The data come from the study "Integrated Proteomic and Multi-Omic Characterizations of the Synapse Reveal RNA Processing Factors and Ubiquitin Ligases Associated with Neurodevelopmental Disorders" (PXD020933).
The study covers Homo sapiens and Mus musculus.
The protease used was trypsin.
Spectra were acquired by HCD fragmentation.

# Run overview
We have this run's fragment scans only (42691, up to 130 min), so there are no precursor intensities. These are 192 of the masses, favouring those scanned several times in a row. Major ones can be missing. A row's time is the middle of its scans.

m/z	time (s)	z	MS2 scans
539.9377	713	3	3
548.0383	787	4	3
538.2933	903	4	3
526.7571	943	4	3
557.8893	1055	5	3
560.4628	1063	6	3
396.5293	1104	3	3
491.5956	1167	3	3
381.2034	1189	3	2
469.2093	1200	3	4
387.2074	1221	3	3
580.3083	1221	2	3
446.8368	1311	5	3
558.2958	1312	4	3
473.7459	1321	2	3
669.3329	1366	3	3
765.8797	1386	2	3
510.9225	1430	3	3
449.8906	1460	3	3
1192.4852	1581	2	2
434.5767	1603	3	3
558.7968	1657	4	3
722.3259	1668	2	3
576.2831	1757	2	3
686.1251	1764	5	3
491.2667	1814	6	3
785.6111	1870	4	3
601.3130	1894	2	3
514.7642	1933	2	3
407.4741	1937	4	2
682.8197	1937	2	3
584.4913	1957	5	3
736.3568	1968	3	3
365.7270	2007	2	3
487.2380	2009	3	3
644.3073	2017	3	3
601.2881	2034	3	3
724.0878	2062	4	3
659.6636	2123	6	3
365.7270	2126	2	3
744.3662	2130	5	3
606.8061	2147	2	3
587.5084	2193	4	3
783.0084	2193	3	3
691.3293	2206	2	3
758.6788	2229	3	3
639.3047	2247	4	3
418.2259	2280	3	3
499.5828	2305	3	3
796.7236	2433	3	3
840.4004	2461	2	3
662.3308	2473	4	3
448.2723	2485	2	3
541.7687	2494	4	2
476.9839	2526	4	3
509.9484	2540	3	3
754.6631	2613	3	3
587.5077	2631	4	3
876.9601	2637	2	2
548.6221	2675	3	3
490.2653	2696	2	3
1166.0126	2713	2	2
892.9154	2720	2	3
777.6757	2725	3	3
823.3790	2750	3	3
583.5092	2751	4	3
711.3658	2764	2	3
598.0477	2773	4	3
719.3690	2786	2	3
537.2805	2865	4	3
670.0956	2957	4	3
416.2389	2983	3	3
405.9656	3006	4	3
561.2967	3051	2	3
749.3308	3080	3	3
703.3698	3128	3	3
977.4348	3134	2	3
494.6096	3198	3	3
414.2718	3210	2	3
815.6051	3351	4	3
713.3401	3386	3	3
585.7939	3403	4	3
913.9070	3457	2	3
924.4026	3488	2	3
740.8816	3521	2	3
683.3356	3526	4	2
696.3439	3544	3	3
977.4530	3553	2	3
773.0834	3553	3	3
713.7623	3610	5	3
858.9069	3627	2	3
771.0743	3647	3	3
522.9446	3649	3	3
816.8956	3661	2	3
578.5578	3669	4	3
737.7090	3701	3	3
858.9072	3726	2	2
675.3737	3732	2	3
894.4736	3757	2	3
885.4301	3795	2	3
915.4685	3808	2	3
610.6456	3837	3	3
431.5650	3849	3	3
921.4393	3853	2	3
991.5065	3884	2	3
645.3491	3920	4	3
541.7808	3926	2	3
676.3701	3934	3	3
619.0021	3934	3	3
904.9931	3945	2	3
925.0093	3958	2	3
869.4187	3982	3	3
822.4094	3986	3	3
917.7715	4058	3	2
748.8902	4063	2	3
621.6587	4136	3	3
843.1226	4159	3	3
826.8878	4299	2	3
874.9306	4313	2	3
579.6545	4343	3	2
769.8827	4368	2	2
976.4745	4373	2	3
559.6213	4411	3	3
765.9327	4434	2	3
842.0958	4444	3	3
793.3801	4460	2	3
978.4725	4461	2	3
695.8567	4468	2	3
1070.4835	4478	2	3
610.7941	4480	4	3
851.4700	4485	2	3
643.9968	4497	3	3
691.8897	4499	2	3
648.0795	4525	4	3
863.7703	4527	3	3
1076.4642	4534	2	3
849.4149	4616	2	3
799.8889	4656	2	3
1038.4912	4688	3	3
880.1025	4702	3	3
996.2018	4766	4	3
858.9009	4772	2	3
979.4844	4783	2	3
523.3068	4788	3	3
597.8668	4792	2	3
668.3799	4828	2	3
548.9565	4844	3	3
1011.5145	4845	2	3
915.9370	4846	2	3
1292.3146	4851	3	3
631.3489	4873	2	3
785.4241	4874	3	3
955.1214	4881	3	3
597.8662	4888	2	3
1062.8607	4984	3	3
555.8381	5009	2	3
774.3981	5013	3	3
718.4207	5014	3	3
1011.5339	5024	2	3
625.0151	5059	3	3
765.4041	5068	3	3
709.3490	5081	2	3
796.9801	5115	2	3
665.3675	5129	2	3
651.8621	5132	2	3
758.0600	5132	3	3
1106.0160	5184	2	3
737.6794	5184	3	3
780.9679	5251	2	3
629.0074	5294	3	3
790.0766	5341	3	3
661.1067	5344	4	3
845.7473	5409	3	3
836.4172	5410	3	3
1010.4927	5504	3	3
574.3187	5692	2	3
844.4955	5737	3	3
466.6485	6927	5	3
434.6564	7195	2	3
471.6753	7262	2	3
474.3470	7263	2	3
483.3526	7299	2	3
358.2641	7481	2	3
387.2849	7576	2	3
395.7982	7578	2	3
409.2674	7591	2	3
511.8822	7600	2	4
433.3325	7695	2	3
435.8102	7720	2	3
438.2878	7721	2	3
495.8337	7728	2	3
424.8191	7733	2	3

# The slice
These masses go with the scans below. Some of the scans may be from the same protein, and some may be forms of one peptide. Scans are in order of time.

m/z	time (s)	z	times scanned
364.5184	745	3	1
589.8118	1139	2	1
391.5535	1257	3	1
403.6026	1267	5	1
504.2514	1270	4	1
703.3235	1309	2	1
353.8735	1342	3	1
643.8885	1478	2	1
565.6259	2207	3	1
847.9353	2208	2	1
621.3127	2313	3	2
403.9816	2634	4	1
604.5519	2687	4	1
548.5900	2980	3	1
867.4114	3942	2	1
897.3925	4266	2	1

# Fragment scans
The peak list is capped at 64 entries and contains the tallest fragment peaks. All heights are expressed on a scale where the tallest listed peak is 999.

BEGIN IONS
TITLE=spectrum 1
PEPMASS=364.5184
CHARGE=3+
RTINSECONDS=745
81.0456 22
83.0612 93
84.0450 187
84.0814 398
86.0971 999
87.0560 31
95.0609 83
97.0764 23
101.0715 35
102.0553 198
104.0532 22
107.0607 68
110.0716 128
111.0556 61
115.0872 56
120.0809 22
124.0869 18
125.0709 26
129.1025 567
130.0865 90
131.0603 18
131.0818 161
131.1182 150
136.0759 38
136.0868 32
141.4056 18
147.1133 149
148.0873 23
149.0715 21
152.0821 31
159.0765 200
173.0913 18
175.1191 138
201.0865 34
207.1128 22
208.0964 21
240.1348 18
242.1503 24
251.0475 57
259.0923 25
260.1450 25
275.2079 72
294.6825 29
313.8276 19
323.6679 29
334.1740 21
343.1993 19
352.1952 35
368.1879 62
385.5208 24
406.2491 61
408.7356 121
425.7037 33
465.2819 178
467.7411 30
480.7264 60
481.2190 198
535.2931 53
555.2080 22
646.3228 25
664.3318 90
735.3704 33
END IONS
Fragment annotation:
147.1133  y1 +K
275.2079  y2 +K
406.2491  y3 +M
535.2931  y4 +E
664.3318  y5 +E
735.3704  y6 +A
368.1879  y6^2
425.7037  y7^2 +D
242.1503  b2 +LQ
129.1025  y1-H2O
130.0865  y1-NH3
646.3228  y5-H2O
323.6679  y5-H2O^2
480.7264  y8-H2O^2
481.2190  y8-NH3^2
84.0450  immonium E-H2O
84.0814  immonium K-NH3
86.0971  immonium L/I
101.0715  immonium Q
102.0553  immonium E
104.0532  immonium M
First choice: LQDAEEMKK [99%]
From: Kinesin heavy chain isoform 5C (KIF5C, O60282)

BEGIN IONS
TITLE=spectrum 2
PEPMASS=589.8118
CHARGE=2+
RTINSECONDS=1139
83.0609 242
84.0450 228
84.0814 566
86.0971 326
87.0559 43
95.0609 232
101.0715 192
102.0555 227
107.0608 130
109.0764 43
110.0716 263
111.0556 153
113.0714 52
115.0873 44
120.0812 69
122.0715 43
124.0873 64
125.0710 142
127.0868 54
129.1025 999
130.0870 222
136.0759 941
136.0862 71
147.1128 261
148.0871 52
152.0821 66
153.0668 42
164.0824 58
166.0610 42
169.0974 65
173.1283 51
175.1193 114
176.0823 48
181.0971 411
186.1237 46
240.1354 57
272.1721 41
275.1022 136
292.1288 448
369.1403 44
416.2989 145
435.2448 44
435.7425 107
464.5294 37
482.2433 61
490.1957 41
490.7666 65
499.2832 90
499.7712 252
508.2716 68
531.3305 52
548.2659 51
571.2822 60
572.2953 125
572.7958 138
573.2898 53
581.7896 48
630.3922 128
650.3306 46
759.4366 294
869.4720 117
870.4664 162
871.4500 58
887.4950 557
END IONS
Fragment annotation:
147.1128  y1 +K
416.2989  y3 +RI
531.3305  y4 +D
630.3922  y5 +V
759.4366  y6 +E
887.4950  y7 +Q
292.1288  b2 +YQ
129.1025  y1-H2O
130.0870  y1-NH3
870.4664  y7-NH3
435.2448  y7-H2O^2
435.7425  y7-NH3^2
499.7712  y8-NH3^2
275.1022  b2-NH3
84.0450  immonium E-H2O
84.0814  immonium K-NH3
86.0971  immonium L/I
101.0715  immonium Q
102.0555  immonium E
136.0759  immonium Y
First choice: YQQEVDRIK [99%]
From: Kinesin heavy chain isoform 5C (KIF5C, O60282) (or a close relative)

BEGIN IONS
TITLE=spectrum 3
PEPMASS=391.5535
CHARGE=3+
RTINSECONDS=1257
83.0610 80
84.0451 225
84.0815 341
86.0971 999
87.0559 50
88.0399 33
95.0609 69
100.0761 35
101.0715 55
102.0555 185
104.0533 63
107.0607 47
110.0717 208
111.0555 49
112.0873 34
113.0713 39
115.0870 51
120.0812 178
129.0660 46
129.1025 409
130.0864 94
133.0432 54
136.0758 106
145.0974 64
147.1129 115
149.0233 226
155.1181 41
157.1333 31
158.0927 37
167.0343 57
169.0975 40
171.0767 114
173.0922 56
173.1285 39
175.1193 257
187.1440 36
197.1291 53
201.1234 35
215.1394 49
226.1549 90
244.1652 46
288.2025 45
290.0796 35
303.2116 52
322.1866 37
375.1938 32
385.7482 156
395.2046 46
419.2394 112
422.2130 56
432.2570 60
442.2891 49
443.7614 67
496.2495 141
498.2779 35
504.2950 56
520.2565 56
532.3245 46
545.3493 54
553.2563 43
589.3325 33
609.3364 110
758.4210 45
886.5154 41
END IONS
Fragment annotation:
175.1193  y1 +R
303.2116  y2 +K
432.2570  y3 +E
545.3493  y4 +L
385.7482  y6^2 +PK
442.2891  y7^2 +L
290.0796  b2 +C(cam)E
158.0927  y1-NH3
133.0432  a1
84.0451  immonium E-H2O
84.0815  immonium K-NH3
86.0971  immonium L/I
102.0555  immonium E
112.0873  immonium R-NH3
First choice: C(cam)ELPKLEKR [99%]
From: Kinesin heavy chain isoform 5C (KIF5C, O60282) (or a close relative)

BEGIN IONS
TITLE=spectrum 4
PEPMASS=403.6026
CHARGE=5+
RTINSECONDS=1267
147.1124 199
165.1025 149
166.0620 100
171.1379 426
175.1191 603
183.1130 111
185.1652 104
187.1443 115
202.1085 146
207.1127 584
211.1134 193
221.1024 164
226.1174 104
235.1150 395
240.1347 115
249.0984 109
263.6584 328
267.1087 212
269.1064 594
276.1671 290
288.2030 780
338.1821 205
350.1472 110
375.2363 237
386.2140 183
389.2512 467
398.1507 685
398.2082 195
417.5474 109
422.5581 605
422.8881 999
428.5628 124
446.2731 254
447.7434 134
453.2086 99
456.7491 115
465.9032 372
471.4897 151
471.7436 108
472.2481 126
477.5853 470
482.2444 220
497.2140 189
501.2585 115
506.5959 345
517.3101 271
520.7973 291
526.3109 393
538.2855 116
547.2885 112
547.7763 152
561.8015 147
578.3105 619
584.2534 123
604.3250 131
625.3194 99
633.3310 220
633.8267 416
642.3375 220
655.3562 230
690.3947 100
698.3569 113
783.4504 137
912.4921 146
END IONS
Fragment annotation:
175.1191  y1 +R
276.1671  y2 +T
389.2512  y3 +L
526.3109  y4 +H
263.6584  y4^2
655.3562  y5 +E
783.4504  y6 +K
912.4921  y7 +E
456.7491  y7^2
520.7973  y8^2 +K
578.3105  y9^2 +D
642.3375  y10^2 +Q
428.5628  y10^3
477.5853  y11^3 +F
506.5959  y12^3 +S
269.1064  b2 +MH
398.1507  b3 +E
497.2140  b4 +V
584.2534  b5 +S
447.7434  y7-H2O^2
633.3310  y10-H2O^2
633.8267  y10-NH3^2
249.0984  internal HE-H2O
267.1087  internal HE
453.2086  internal HEVS
First choice: MHEVSFQDKEKEHLTR [99%]
From: Kinesin heavy chain isoform 5C (KIF5C, O60282)

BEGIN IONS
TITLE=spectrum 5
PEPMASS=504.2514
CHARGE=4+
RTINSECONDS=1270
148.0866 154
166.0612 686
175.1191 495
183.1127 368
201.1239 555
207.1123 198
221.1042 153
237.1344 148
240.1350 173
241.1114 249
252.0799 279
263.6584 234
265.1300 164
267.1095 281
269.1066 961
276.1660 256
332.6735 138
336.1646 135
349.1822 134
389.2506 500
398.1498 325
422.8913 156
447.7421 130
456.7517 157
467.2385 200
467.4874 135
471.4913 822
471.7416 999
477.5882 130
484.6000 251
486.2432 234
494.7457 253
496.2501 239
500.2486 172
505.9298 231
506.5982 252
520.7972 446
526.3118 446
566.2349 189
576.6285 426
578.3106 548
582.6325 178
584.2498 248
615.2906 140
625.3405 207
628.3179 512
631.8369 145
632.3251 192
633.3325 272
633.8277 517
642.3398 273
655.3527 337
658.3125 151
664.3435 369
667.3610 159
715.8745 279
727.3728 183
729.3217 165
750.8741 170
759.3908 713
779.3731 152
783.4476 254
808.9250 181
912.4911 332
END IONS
Same neutral mass as scan 4, in a different charge state and at about the same time. Shared peaks include scan 4's y6, y7, y7^2, y8^2, y9^2, y10^2, y11^3 and y12^3.
Fragment annotation:
175.1191  y1 +R
276.1660  y2 +T
389.2506  y3 +L
526.3118  y4 +H
263.6584  y4^2
655.3527  y5 +E
783.4476  y6 +K
912.4911  y7 +E
456.7517  y7^2
520.7972  y8^2 +K
578.3106  y9^2 +D
642.3398  y10^2 +Q
715.8745  y11^2 +F
477.5882  y11^3
759.3908  y12^2 +S
506.5982  y12^3
808.9250  y13^2 +V
582.6325  y14^3 +E
628.3179  y15^3 +H
471.4913  y15^4
269.1066  b2 +MH
398.1498  b3 +E
584.2498  b5 +VS
447.7421  y7-H2O^2
633.3325  y10-H2O^2
633.8277  y10-NH3^2
750.8741  y12-NH3^2
566.2349  b5-H2O
241.1114  a2
267.1095  internal HE
471.7416  y15^4 13C
First choice: MHEVSFQDKEKEHLTR [99%]
From: Kinesin heavy chain isoform 5C (KIF5C, O60282)

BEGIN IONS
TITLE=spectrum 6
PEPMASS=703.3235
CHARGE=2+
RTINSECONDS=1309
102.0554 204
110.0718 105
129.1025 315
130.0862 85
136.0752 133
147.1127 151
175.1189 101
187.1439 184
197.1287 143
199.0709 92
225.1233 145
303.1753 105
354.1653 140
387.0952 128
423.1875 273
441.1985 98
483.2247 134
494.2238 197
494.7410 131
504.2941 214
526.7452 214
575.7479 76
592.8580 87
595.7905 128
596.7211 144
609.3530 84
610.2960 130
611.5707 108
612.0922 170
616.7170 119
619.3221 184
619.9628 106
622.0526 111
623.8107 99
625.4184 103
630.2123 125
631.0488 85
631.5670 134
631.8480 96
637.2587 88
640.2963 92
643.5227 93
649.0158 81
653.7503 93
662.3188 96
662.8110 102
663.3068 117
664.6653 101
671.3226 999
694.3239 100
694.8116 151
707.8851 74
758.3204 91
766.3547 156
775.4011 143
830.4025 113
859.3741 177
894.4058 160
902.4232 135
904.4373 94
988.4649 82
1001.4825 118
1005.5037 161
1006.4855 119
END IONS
Fragment annotation:
147.1127  y1 +K
504.2941  y4 +SNR
619.3221  y5 +D
766.3547  y6 +M(ox)
894.4058  y7 +Q
483.2247  y8^2 +A
526.7452  y9^2 +S
225.1233  b2 +(pyro)-QL
354.1653  b3 +E
441.1985  b4 +S
640.2963  b6 +AQ
129.1025  y1-H2O
130.0862  y1-NH3
494.7410  y9-CH4SO^2
423.1875  b4-H2O
494.2238  b5-H2O
197.1287  a2
671.3226  parent-CH4SO^2
694.3239  parent-H2O^2
694.8116  parent-NH3^2
102.0554  immonium E
First choice: (pyro)-QLESAQM(ox)DSNRK [99%]
From: Kinesin heavy chain isoform 5C (KIF5C, O60282)

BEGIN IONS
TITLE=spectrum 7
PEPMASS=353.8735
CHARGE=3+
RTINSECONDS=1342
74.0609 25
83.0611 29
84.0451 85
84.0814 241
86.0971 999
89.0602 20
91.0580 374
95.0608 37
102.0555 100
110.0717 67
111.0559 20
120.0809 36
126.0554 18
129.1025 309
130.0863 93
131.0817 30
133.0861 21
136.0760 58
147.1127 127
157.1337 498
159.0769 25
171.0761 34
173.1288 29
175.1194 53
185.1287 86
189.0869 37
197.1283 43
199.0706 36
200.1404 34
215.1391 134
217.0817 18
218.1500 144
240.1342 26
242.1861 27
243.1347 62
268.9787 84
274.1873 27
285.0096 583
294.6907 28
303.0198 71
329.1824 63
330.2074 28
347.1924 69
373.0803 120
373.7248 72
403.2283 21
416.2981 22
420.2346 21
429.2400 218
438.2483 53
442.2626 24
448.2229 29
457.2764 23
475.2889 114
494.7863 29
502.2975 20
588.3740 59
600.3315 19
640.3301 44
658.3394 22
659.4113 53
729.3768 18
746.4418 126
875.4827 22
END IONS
Fragment annotation:
147.1127  y1 +K
74.0609  y1^2
218.1500  y2 +A
347.1924  y3 +E
475.2889  y4 +K
588.3740  y5 +L
294.6907  y5^2
659.4113  y6 +A
330.2074  y6^2
746.4418  y7 +S
373.7248  y7^2
875.4827  y8 +E
438.2483  y8^2
494.7863  y9^2 +L
185.1287  b2 +AL
129.1025  y1-H2O
130.0863  y1-NH3
200.1404  y2-H2O
329.1824  y3-H2O
457.2764  y4-H2O
429.2400  y8-H2O^2
157.1337  a2
131.0817  internal SA-CO
159.0769  internal SA
189.0869  internal ES-CO
199.0706  internal ES-H2O
215.1391  internal LE-CO
217.0817  internal ES
242.1861  internal LK
243.1347  internal LE
84.0451  immonium E-H2O
84.0814  immonium K-NH3
86.0971  immonium L/I
102.0555  immonium E
First choice: ALESALKEAK [99%]
From: Kinesin heavy chain isoform 5C (KIF5C, O60282) (or a close relative)

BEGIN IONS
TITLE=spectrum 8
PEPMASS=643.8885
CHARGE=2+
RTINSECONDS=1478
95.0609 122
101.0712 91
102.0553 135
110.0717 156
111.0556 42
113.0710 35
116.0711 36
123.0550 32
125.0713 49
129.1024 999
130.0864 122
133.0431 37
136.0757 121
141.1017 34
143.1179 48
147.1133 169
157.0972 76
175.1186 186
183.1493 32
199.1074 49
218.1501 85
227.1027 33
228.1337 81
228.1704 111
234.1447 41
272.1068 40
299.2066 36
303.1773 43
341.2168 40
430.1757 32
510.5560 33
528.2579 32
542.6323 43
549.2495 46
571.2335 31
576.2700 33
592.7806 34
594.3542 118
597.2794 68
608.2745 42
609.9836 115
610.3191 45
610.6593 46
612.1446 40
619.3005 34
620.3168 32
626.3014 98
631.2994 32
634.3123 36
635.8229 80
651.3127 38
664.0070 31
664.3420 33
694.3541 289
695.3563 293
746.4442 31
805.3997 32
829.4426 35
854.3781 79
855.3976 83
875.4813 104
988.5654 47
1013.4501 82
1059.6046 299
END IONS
Compared with scan 7, the neutral mass is about 227.16 Da heavier. Shared peaks include scan 7's y1, y2, y7 and y8.
Fragment annotation:
147.1133  y1 +K
218.1501  y2 +A
746.4442  y7
875.4813  y8 +E
988.5654  y9 +L
1059.6046  y10 +A
594.3542  y11^2 +K
228.1704  b2 +VK
299.2066  b3 +A
129.1024  y1-H2O
130.0864  y1-NH3
102.0553  immonium E
First choice: VKALESALKEAK [99%]
From: Kinesin heavy chain isoform 5C (KIF5C, O60282) (or a close relative)

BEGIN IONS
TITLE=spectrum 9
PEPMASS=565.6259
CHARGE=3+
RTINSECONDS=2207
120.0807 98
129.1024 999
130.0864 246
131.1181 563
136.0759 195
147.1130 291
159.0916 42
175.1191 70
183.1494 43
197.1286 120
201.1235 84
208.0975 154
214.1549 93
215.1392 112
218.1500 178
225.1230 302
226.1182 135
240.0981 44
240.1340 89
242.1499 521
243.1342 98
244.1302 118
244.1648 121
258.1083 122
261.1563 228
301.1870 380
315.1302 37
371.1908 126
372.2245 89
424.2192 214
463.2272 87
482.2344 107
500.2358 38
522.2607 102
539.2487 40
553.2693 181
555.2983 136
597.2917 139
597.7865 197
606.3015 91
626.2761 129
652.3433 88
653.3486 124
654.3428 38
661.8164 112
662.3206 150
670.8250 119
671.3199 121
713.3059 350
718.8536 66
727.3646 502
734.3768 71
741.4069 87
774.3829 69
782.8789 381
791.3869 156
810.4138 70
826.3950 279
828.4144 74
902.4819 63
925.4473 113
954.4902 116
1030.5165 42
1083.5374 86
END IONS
Fragment annotation:
147.1130  y1 +K
261.1563  y2 +N
424.2192  y3 +Y
539.2487  y4 +D
626.2761  y5 +S
713.3059  y6 +S
826.3950  y7 +L
954.4902  y8 +K
1083.5374  y9 +E
606.3015  y10^2 +Q
670.8250  y11^2 +E
727.3646  y12^2 +L
791.3869  y13^2 +Q
242.1499  b2 +LQ
129.1024  y1-H2O
130.0864  y1-NH3
244.1302  y2-NH3
597.2917  y10-H2O^2
597.7865  y10-NH3^2
661.8164  y11-H2O^2
718.8536  y12-NH3^2
782.8789  y13-NH3^2
225.1230  b2-NH3
214.1549  a2
201.1235  internal LS
215.1392  internal LE-CO
240.0981  internal EQ-H2O
243.1342  internal LE
258.1083  internal EQ
371.1908  internal QLE
500.2358  internal LEQE
136.0759  immonium Y
662.3206  y11-H2O^2 13C
First choice: LQLEQEKLSSDYNK [99%]
From: Kinesin heavy chain isoform 5C (KIF5C, O60282)

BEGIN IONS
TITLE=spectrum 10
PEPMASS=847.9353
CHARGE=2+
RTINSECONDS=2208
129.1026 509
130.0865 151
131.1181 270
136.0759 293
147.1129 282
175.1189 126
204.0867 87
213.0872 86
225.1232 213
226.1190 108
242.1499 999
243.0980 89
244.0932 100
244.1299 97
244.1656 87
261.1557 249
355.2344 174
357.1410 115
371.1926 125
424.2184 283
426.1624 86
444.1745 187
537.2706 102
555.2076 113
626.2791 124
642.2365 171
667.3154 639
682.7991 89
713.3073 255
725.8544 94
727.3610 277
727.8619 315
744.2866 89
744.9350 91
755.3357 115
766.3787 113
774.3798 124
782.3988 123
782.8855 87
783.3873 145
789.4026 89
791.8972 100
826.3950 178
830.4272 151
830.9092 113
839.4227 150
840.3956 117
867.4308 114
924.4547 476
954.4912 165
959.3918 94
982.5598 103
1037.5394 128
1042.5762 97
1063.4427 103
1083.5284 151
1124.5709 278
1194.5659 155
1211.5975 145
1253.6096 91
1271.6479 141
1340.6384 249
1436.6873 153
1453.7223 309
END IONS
Same neutral mass as scan 9, in a different charge state and at about the same time. Shared peaks include scan 9's y2, y3, y5, y6, y7, y8, y9 and y12^2.
Fragment annotation:
147.1129  y1 +K
261.1557  y2 +N
424.2184  y3 +Y
626.2791  y5 +SD
713.3073  y6 +S
826.3950  y7 +L
954.4912  y8 +K
1083.5284  y9 +E
1211.5975  y10 +Q
1340.6384  y11 +E
1453.7223  y12 +L
727.3610  y12^2
242.1499  b2 +LQ
355.2344  b3 +L
982.5598  b8
1271.6479  b11 +SSD
129.1026  y1-H2O
130.0865  y1-NH3
244.1299  y2-NH3
1194.5659  y10-NH3
1436.6873  y12-NH3
782.8855  y13-NH3^2
225.1232  b2-NH3
839.4227  parent-NH3^2
371.1926  internal QLE
136.0759  immonium Y
727.8619  y12^2 13C
783.3873  y13-NH3^2 13C
First choice: LQLEQEKLSSDYNK [99%]
From: Kinesin heavy chain isoform 5C (KIF5C, O60282)

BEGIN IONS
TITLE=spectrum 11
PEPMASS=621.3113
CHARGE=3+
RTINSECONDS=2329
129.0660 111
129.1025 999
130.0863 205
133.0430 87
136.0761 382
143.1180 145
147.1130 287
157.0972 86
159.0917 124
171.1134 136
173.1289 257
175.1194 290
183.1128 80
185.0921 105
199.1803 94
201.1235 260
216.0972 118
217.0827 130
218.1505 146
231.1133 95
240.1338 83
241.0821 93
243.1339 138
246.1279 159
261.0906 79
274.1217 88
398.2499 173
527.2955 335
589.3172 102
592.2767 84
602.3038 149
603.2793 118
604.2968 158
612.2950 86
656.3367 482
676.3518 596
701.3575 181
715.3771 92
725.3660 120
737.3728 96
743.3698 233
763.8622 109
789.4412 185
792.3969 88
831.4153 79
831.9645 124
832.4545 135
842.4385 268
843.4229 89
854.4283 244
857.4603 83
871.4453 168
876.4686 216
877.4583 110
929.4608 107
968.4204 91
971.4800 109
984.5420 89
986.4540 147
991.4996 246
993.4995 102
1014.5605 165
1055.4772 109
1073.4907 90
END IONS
Fragment annotation:
147.1130  y1 +K
218.1505  y2 +A
589.3172  y5 +EEL
676.3518  y6 +S
789.4412  y7 +L
876.4686  y8 +S
991.4996  y9 +D
398.2499  b3 +RQL
527.2955  b4 +E
656.3367  b5 +E
743.3698  b6 +S
986.4540  b8 +QD
1073.4907  b9 +S
129.1025  y1-H2O
130.0863  y1-NH3
201.1235  y2-NH3
725.3660  b6-H2O
1055.4772  b9-H2O
715.3771  a6
First choice: RQLEESQDSLSEELAK [99%]
From: Kinesin heavy chain isoform 5C (KIF5C, O60282)

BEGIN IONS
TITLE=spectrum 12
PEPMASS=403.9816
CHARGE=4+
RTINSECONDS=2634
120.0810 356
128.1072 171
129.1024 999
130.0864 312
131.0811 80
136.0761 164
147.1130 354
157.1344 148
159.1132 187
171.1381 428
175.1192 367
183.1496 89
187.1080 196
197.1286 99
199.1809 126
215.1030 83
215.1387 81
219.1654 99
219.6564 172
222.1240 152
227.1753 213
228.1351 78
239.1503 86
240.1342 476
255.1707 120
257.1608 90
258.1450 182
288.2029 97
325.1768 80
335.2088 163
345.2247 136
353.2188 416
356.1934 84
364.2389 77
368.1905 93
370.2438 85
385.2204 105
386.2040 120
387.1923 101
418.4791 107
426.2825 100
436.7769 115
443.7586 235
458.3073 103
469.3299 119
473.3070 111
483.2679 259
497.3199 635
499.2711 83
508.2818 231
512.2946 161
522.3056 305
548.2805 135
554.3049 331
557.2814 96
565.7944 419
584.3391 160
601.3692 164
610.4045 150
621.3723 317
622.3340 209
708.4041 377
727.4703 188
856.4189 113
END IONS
Fragment annotation:
147.1130  y1 +K
443.7586  y7^2
508.2818  y8^2 +E
565.7944  y9^2 +D
622.3340  y10^2 +I
257.1608  b2 +QK
370.2438  b3 +I
129.1024  y1-H2O
130.0864  y1-NH3
258.1450  y2-NH3
499.2711  y8-H2O^2
557.2814  y9-NH3^2
239.1503  b2-H2O
240.1342  b2-NH3
120.0810  b2-H2O^2
353.2188  b3-NH3
356.1934  internal LNQ
385.2204  internal IRD
First choice: QKIIDEIRDLNQK [99%]
From: Kinesin heavy chain isoform 5C (KIF5C, O60282)

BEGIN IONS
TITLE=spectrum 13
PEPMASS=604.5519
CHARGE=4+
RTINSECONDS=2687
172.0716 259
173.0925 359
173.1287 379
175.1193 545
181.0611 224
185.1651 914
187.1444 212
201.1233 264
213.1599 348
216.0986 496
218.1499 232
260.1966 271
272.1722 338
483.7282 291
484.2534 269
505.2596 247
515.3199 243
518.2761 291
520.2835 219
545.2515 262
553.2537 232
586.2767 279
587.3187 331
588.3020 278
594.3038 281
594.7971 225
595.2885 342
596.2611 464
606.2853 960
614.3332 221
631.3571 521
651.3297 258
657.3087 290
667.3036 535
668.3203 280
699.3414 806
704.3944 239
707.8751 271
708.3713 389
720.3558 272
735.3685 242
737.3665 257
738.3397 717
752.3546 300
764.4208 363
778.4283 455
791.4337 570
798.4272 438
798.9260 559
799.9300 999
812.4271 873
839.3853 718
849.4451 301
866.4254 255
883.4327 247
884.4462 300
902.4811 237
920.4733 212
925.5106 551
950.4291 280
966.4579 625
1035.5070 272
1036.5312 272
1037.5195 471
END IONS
Fragment annotation:
218.1499  y2 +AK
484.2534  y4 +HE
699.3414  y6 +SQ
812.4271  y7 +I
925.5106  y8 +L
791.4337  y14^2
545.2515  b10^2
966.4579  b17^2
201.1233  y2-NH3
594.3038  y5-H2O
595.2885  y5-NH3
883.4327  b8-CH4SO
First choice: M(ox)NASERELAAC(cam)QLLISQHEAK [90%]
From: Kinesin heavy chain isoform 5C (KIF5C, O60282)

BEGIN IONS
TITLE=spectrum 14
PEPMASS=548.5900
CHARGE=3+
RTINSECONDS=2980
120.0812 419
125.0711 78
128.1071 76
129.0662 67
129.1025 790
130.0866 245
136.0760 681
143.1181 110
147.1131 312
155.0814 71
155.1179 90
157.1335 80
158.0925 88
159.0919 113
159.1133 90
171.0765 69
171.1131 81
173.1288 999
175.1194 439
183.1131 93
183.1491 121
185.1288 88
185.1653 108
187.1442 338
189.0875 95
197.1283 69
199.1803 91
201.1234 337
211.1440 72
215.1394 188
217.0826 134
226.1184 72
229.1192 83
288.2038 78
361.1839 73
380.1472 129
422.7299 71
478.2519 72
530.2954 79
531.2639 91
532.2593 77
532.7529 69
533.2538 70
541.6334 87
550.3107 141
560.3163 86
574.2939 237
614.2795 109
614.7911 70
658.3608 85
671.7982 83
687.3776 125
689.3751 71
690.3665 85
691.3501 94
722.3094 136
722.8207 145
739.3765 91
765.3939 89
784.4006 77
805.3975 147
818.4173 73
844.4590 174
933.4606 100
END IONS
Fragment annotation:
175.1194  y1 +R
560.3163  y4 +EQK
691.3501  y5 +M
805.3975  y6 +N
933.4606  y7 +Q
532.7529  y8^2 +M
614.2795  y9^2 +Y
671.7982  y10^2 +D
201.1234  b2 +SL
158.0925  y1-NH3
183.1131  b2-H2O
173.1288  a2
380.1472  internal TDY
136.0760  immonium Y
533.2538  y8^2 13C
First choice: SLTDYMQNMEQKR [99%]
From: Kinesin heavy chain isoform 5C (KIF5C, O60282)

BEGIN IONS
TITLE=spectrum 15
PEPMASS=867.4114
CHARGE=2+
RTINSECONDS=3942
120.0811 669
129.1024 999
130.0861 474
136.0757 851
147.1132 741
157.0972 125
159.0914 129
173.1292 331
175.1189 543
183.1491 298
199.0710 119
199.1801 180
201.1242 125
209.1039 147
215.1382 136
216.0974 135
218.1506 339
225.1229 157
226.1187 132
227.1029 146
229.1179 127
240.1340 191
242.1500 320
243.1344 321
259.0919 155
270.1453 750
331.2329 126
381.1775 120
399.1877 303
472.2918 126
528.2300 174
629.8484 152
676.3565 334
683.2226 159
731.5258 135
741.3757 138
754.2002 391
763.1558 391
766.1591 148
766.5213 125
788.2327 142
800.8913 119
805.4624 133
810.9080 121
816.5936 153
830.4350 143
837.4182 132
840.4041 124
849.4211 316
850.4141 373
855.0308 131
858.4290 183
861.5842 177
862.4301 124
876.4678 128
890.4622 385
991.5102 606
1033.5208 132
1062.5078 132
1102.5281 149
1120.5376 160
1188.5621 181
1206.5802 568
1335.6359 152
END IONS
Compared with scan 11, this peptide measures about 128.10 Da lighter. Shared peaks include that scan's y1, y2, y6 and y8. Shifted by that mass: that scan's b3 to 270.1453 (b2 here), b4 to 399.1877 (b3 here), b5 to 528.2300 (b4 here).
Fragment annotation:
147.1132  y1 +K
218.1506  y2 +A
331.2329  y3 +L
676.3565  y6 +SEE
876.4678  y8 +SL
1206.5802  y11 +SQD
1335.6359  y12 +E
270.1453  b2 +(fo)-QL
399.1877  b3 +E
528.2300  b4 +E
129.1024  y1-H2O
130.0861  y1-NH3
201.1242  y2-NH3
1102.5281  y10-NH3
381.1775  b3-H2O
242.1500  a2
First choice: (fo)-QLEESQDSLSEELAK [85%]
From: Kinesin heavy chain isoform 5C (KIF5C, O60282)

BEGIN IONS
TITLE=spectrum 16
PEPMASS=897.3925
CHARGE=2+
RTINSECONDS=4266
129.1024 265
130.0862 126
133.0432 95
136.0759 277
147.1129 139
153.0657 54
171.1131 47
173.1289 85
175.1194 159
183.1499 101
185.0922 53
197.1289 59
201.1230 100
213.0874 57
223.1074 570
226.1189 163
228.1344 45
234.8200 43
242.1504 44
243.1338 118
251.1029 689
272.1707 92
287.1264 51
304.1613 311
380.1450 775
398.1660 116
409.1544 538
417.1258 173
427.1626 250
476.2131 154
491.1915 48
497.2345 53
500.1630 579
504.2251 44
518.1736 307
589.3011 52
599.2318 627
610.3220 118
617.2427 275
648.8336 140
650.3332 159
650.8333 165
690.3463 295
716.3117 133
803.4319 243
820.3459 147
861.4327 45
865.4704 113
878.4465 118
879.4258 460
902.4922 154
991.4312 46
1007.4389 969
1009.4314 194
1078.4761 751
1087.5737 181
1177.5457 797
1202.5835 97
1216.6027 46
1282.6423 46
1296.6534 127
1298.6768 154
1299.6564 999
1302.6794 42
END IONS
Fragment annotation:
175.1194  y1 +R
1007.4389  y8
504.2251  y8^2
1078.4761  y9 +A
1177.5457  y10 +V
417.1258  b3 +C(pyrocam)IC(cam)
518.1736  b4 +T
617.2427  b5 +V
716.3117  b6 +V
500.1630  b4-H2O
599.2318  b5-H2O
133.0432  immonium C(cam)
First choice: C(pyrocam)IC(cam)TVVAPQQTMC(cam)SR [40%]
From: Noelin (OLFM1, Q99784), if the peptide is right

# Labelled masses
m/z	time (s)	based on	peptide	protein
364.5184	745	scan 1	LQDAEEMKK	KIF5C
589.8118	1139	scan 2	YQQEVDRIK	KIF5C (or a close relative)
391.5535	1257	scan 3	C(cam)ELPKLEKR	KIF5C (or a close relative)
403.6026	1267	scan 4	MHEVSFQDKEKEHLTR	KIF5C
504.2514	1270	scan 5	MHEVSFQDKEKEHLTR	KIF5C
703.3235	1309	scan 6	(pyro)-QLESAQM(ox)DSNRK	KIF5C
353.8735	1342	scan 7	ALESALKEAK	KIF5C (or a close relative)
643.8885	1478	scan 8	VKALESALKEAK	KIF5C (or a close relative)
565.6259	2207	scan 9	LQLEQEKLSSDYNK	KIF5C
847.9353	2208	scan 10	LQLEQEKLSSDYNK	KIF5C
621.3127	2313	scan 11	RQLEESQDSLSEELAK	KIF5C
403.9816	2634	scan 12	QKIIDEIRDLNQK	KIF5C
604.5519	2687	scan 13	M(ox)NASERELAAC(cam)QLLISQHEAK	KIF5C
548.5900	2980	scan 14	SLTDYMQNMEQKR	KIF5C
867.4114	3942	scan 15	(fo)-QLEESQDSLSEELAK	KIF5C
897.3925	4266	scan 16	C(pyrocam)IC(cam)TVVAPQQTMC(cam)SR (only a guess)	OLFM1, if the peptide is right

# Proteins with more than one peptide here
- Scans 1, 2, 3, 4, 5, 6, 7, 8, 9, 10, 11, 12, 13, 14 and 15: 13 peptides of Kinesin heavy chain isoform 5C (KIF5C, O60282). These scans cover residues 607-639, 642-670, 677-701, 729-755, 860-868, 876-887 and 897-905 of its 957 residues. 4 of the peptides could also come from a close relative.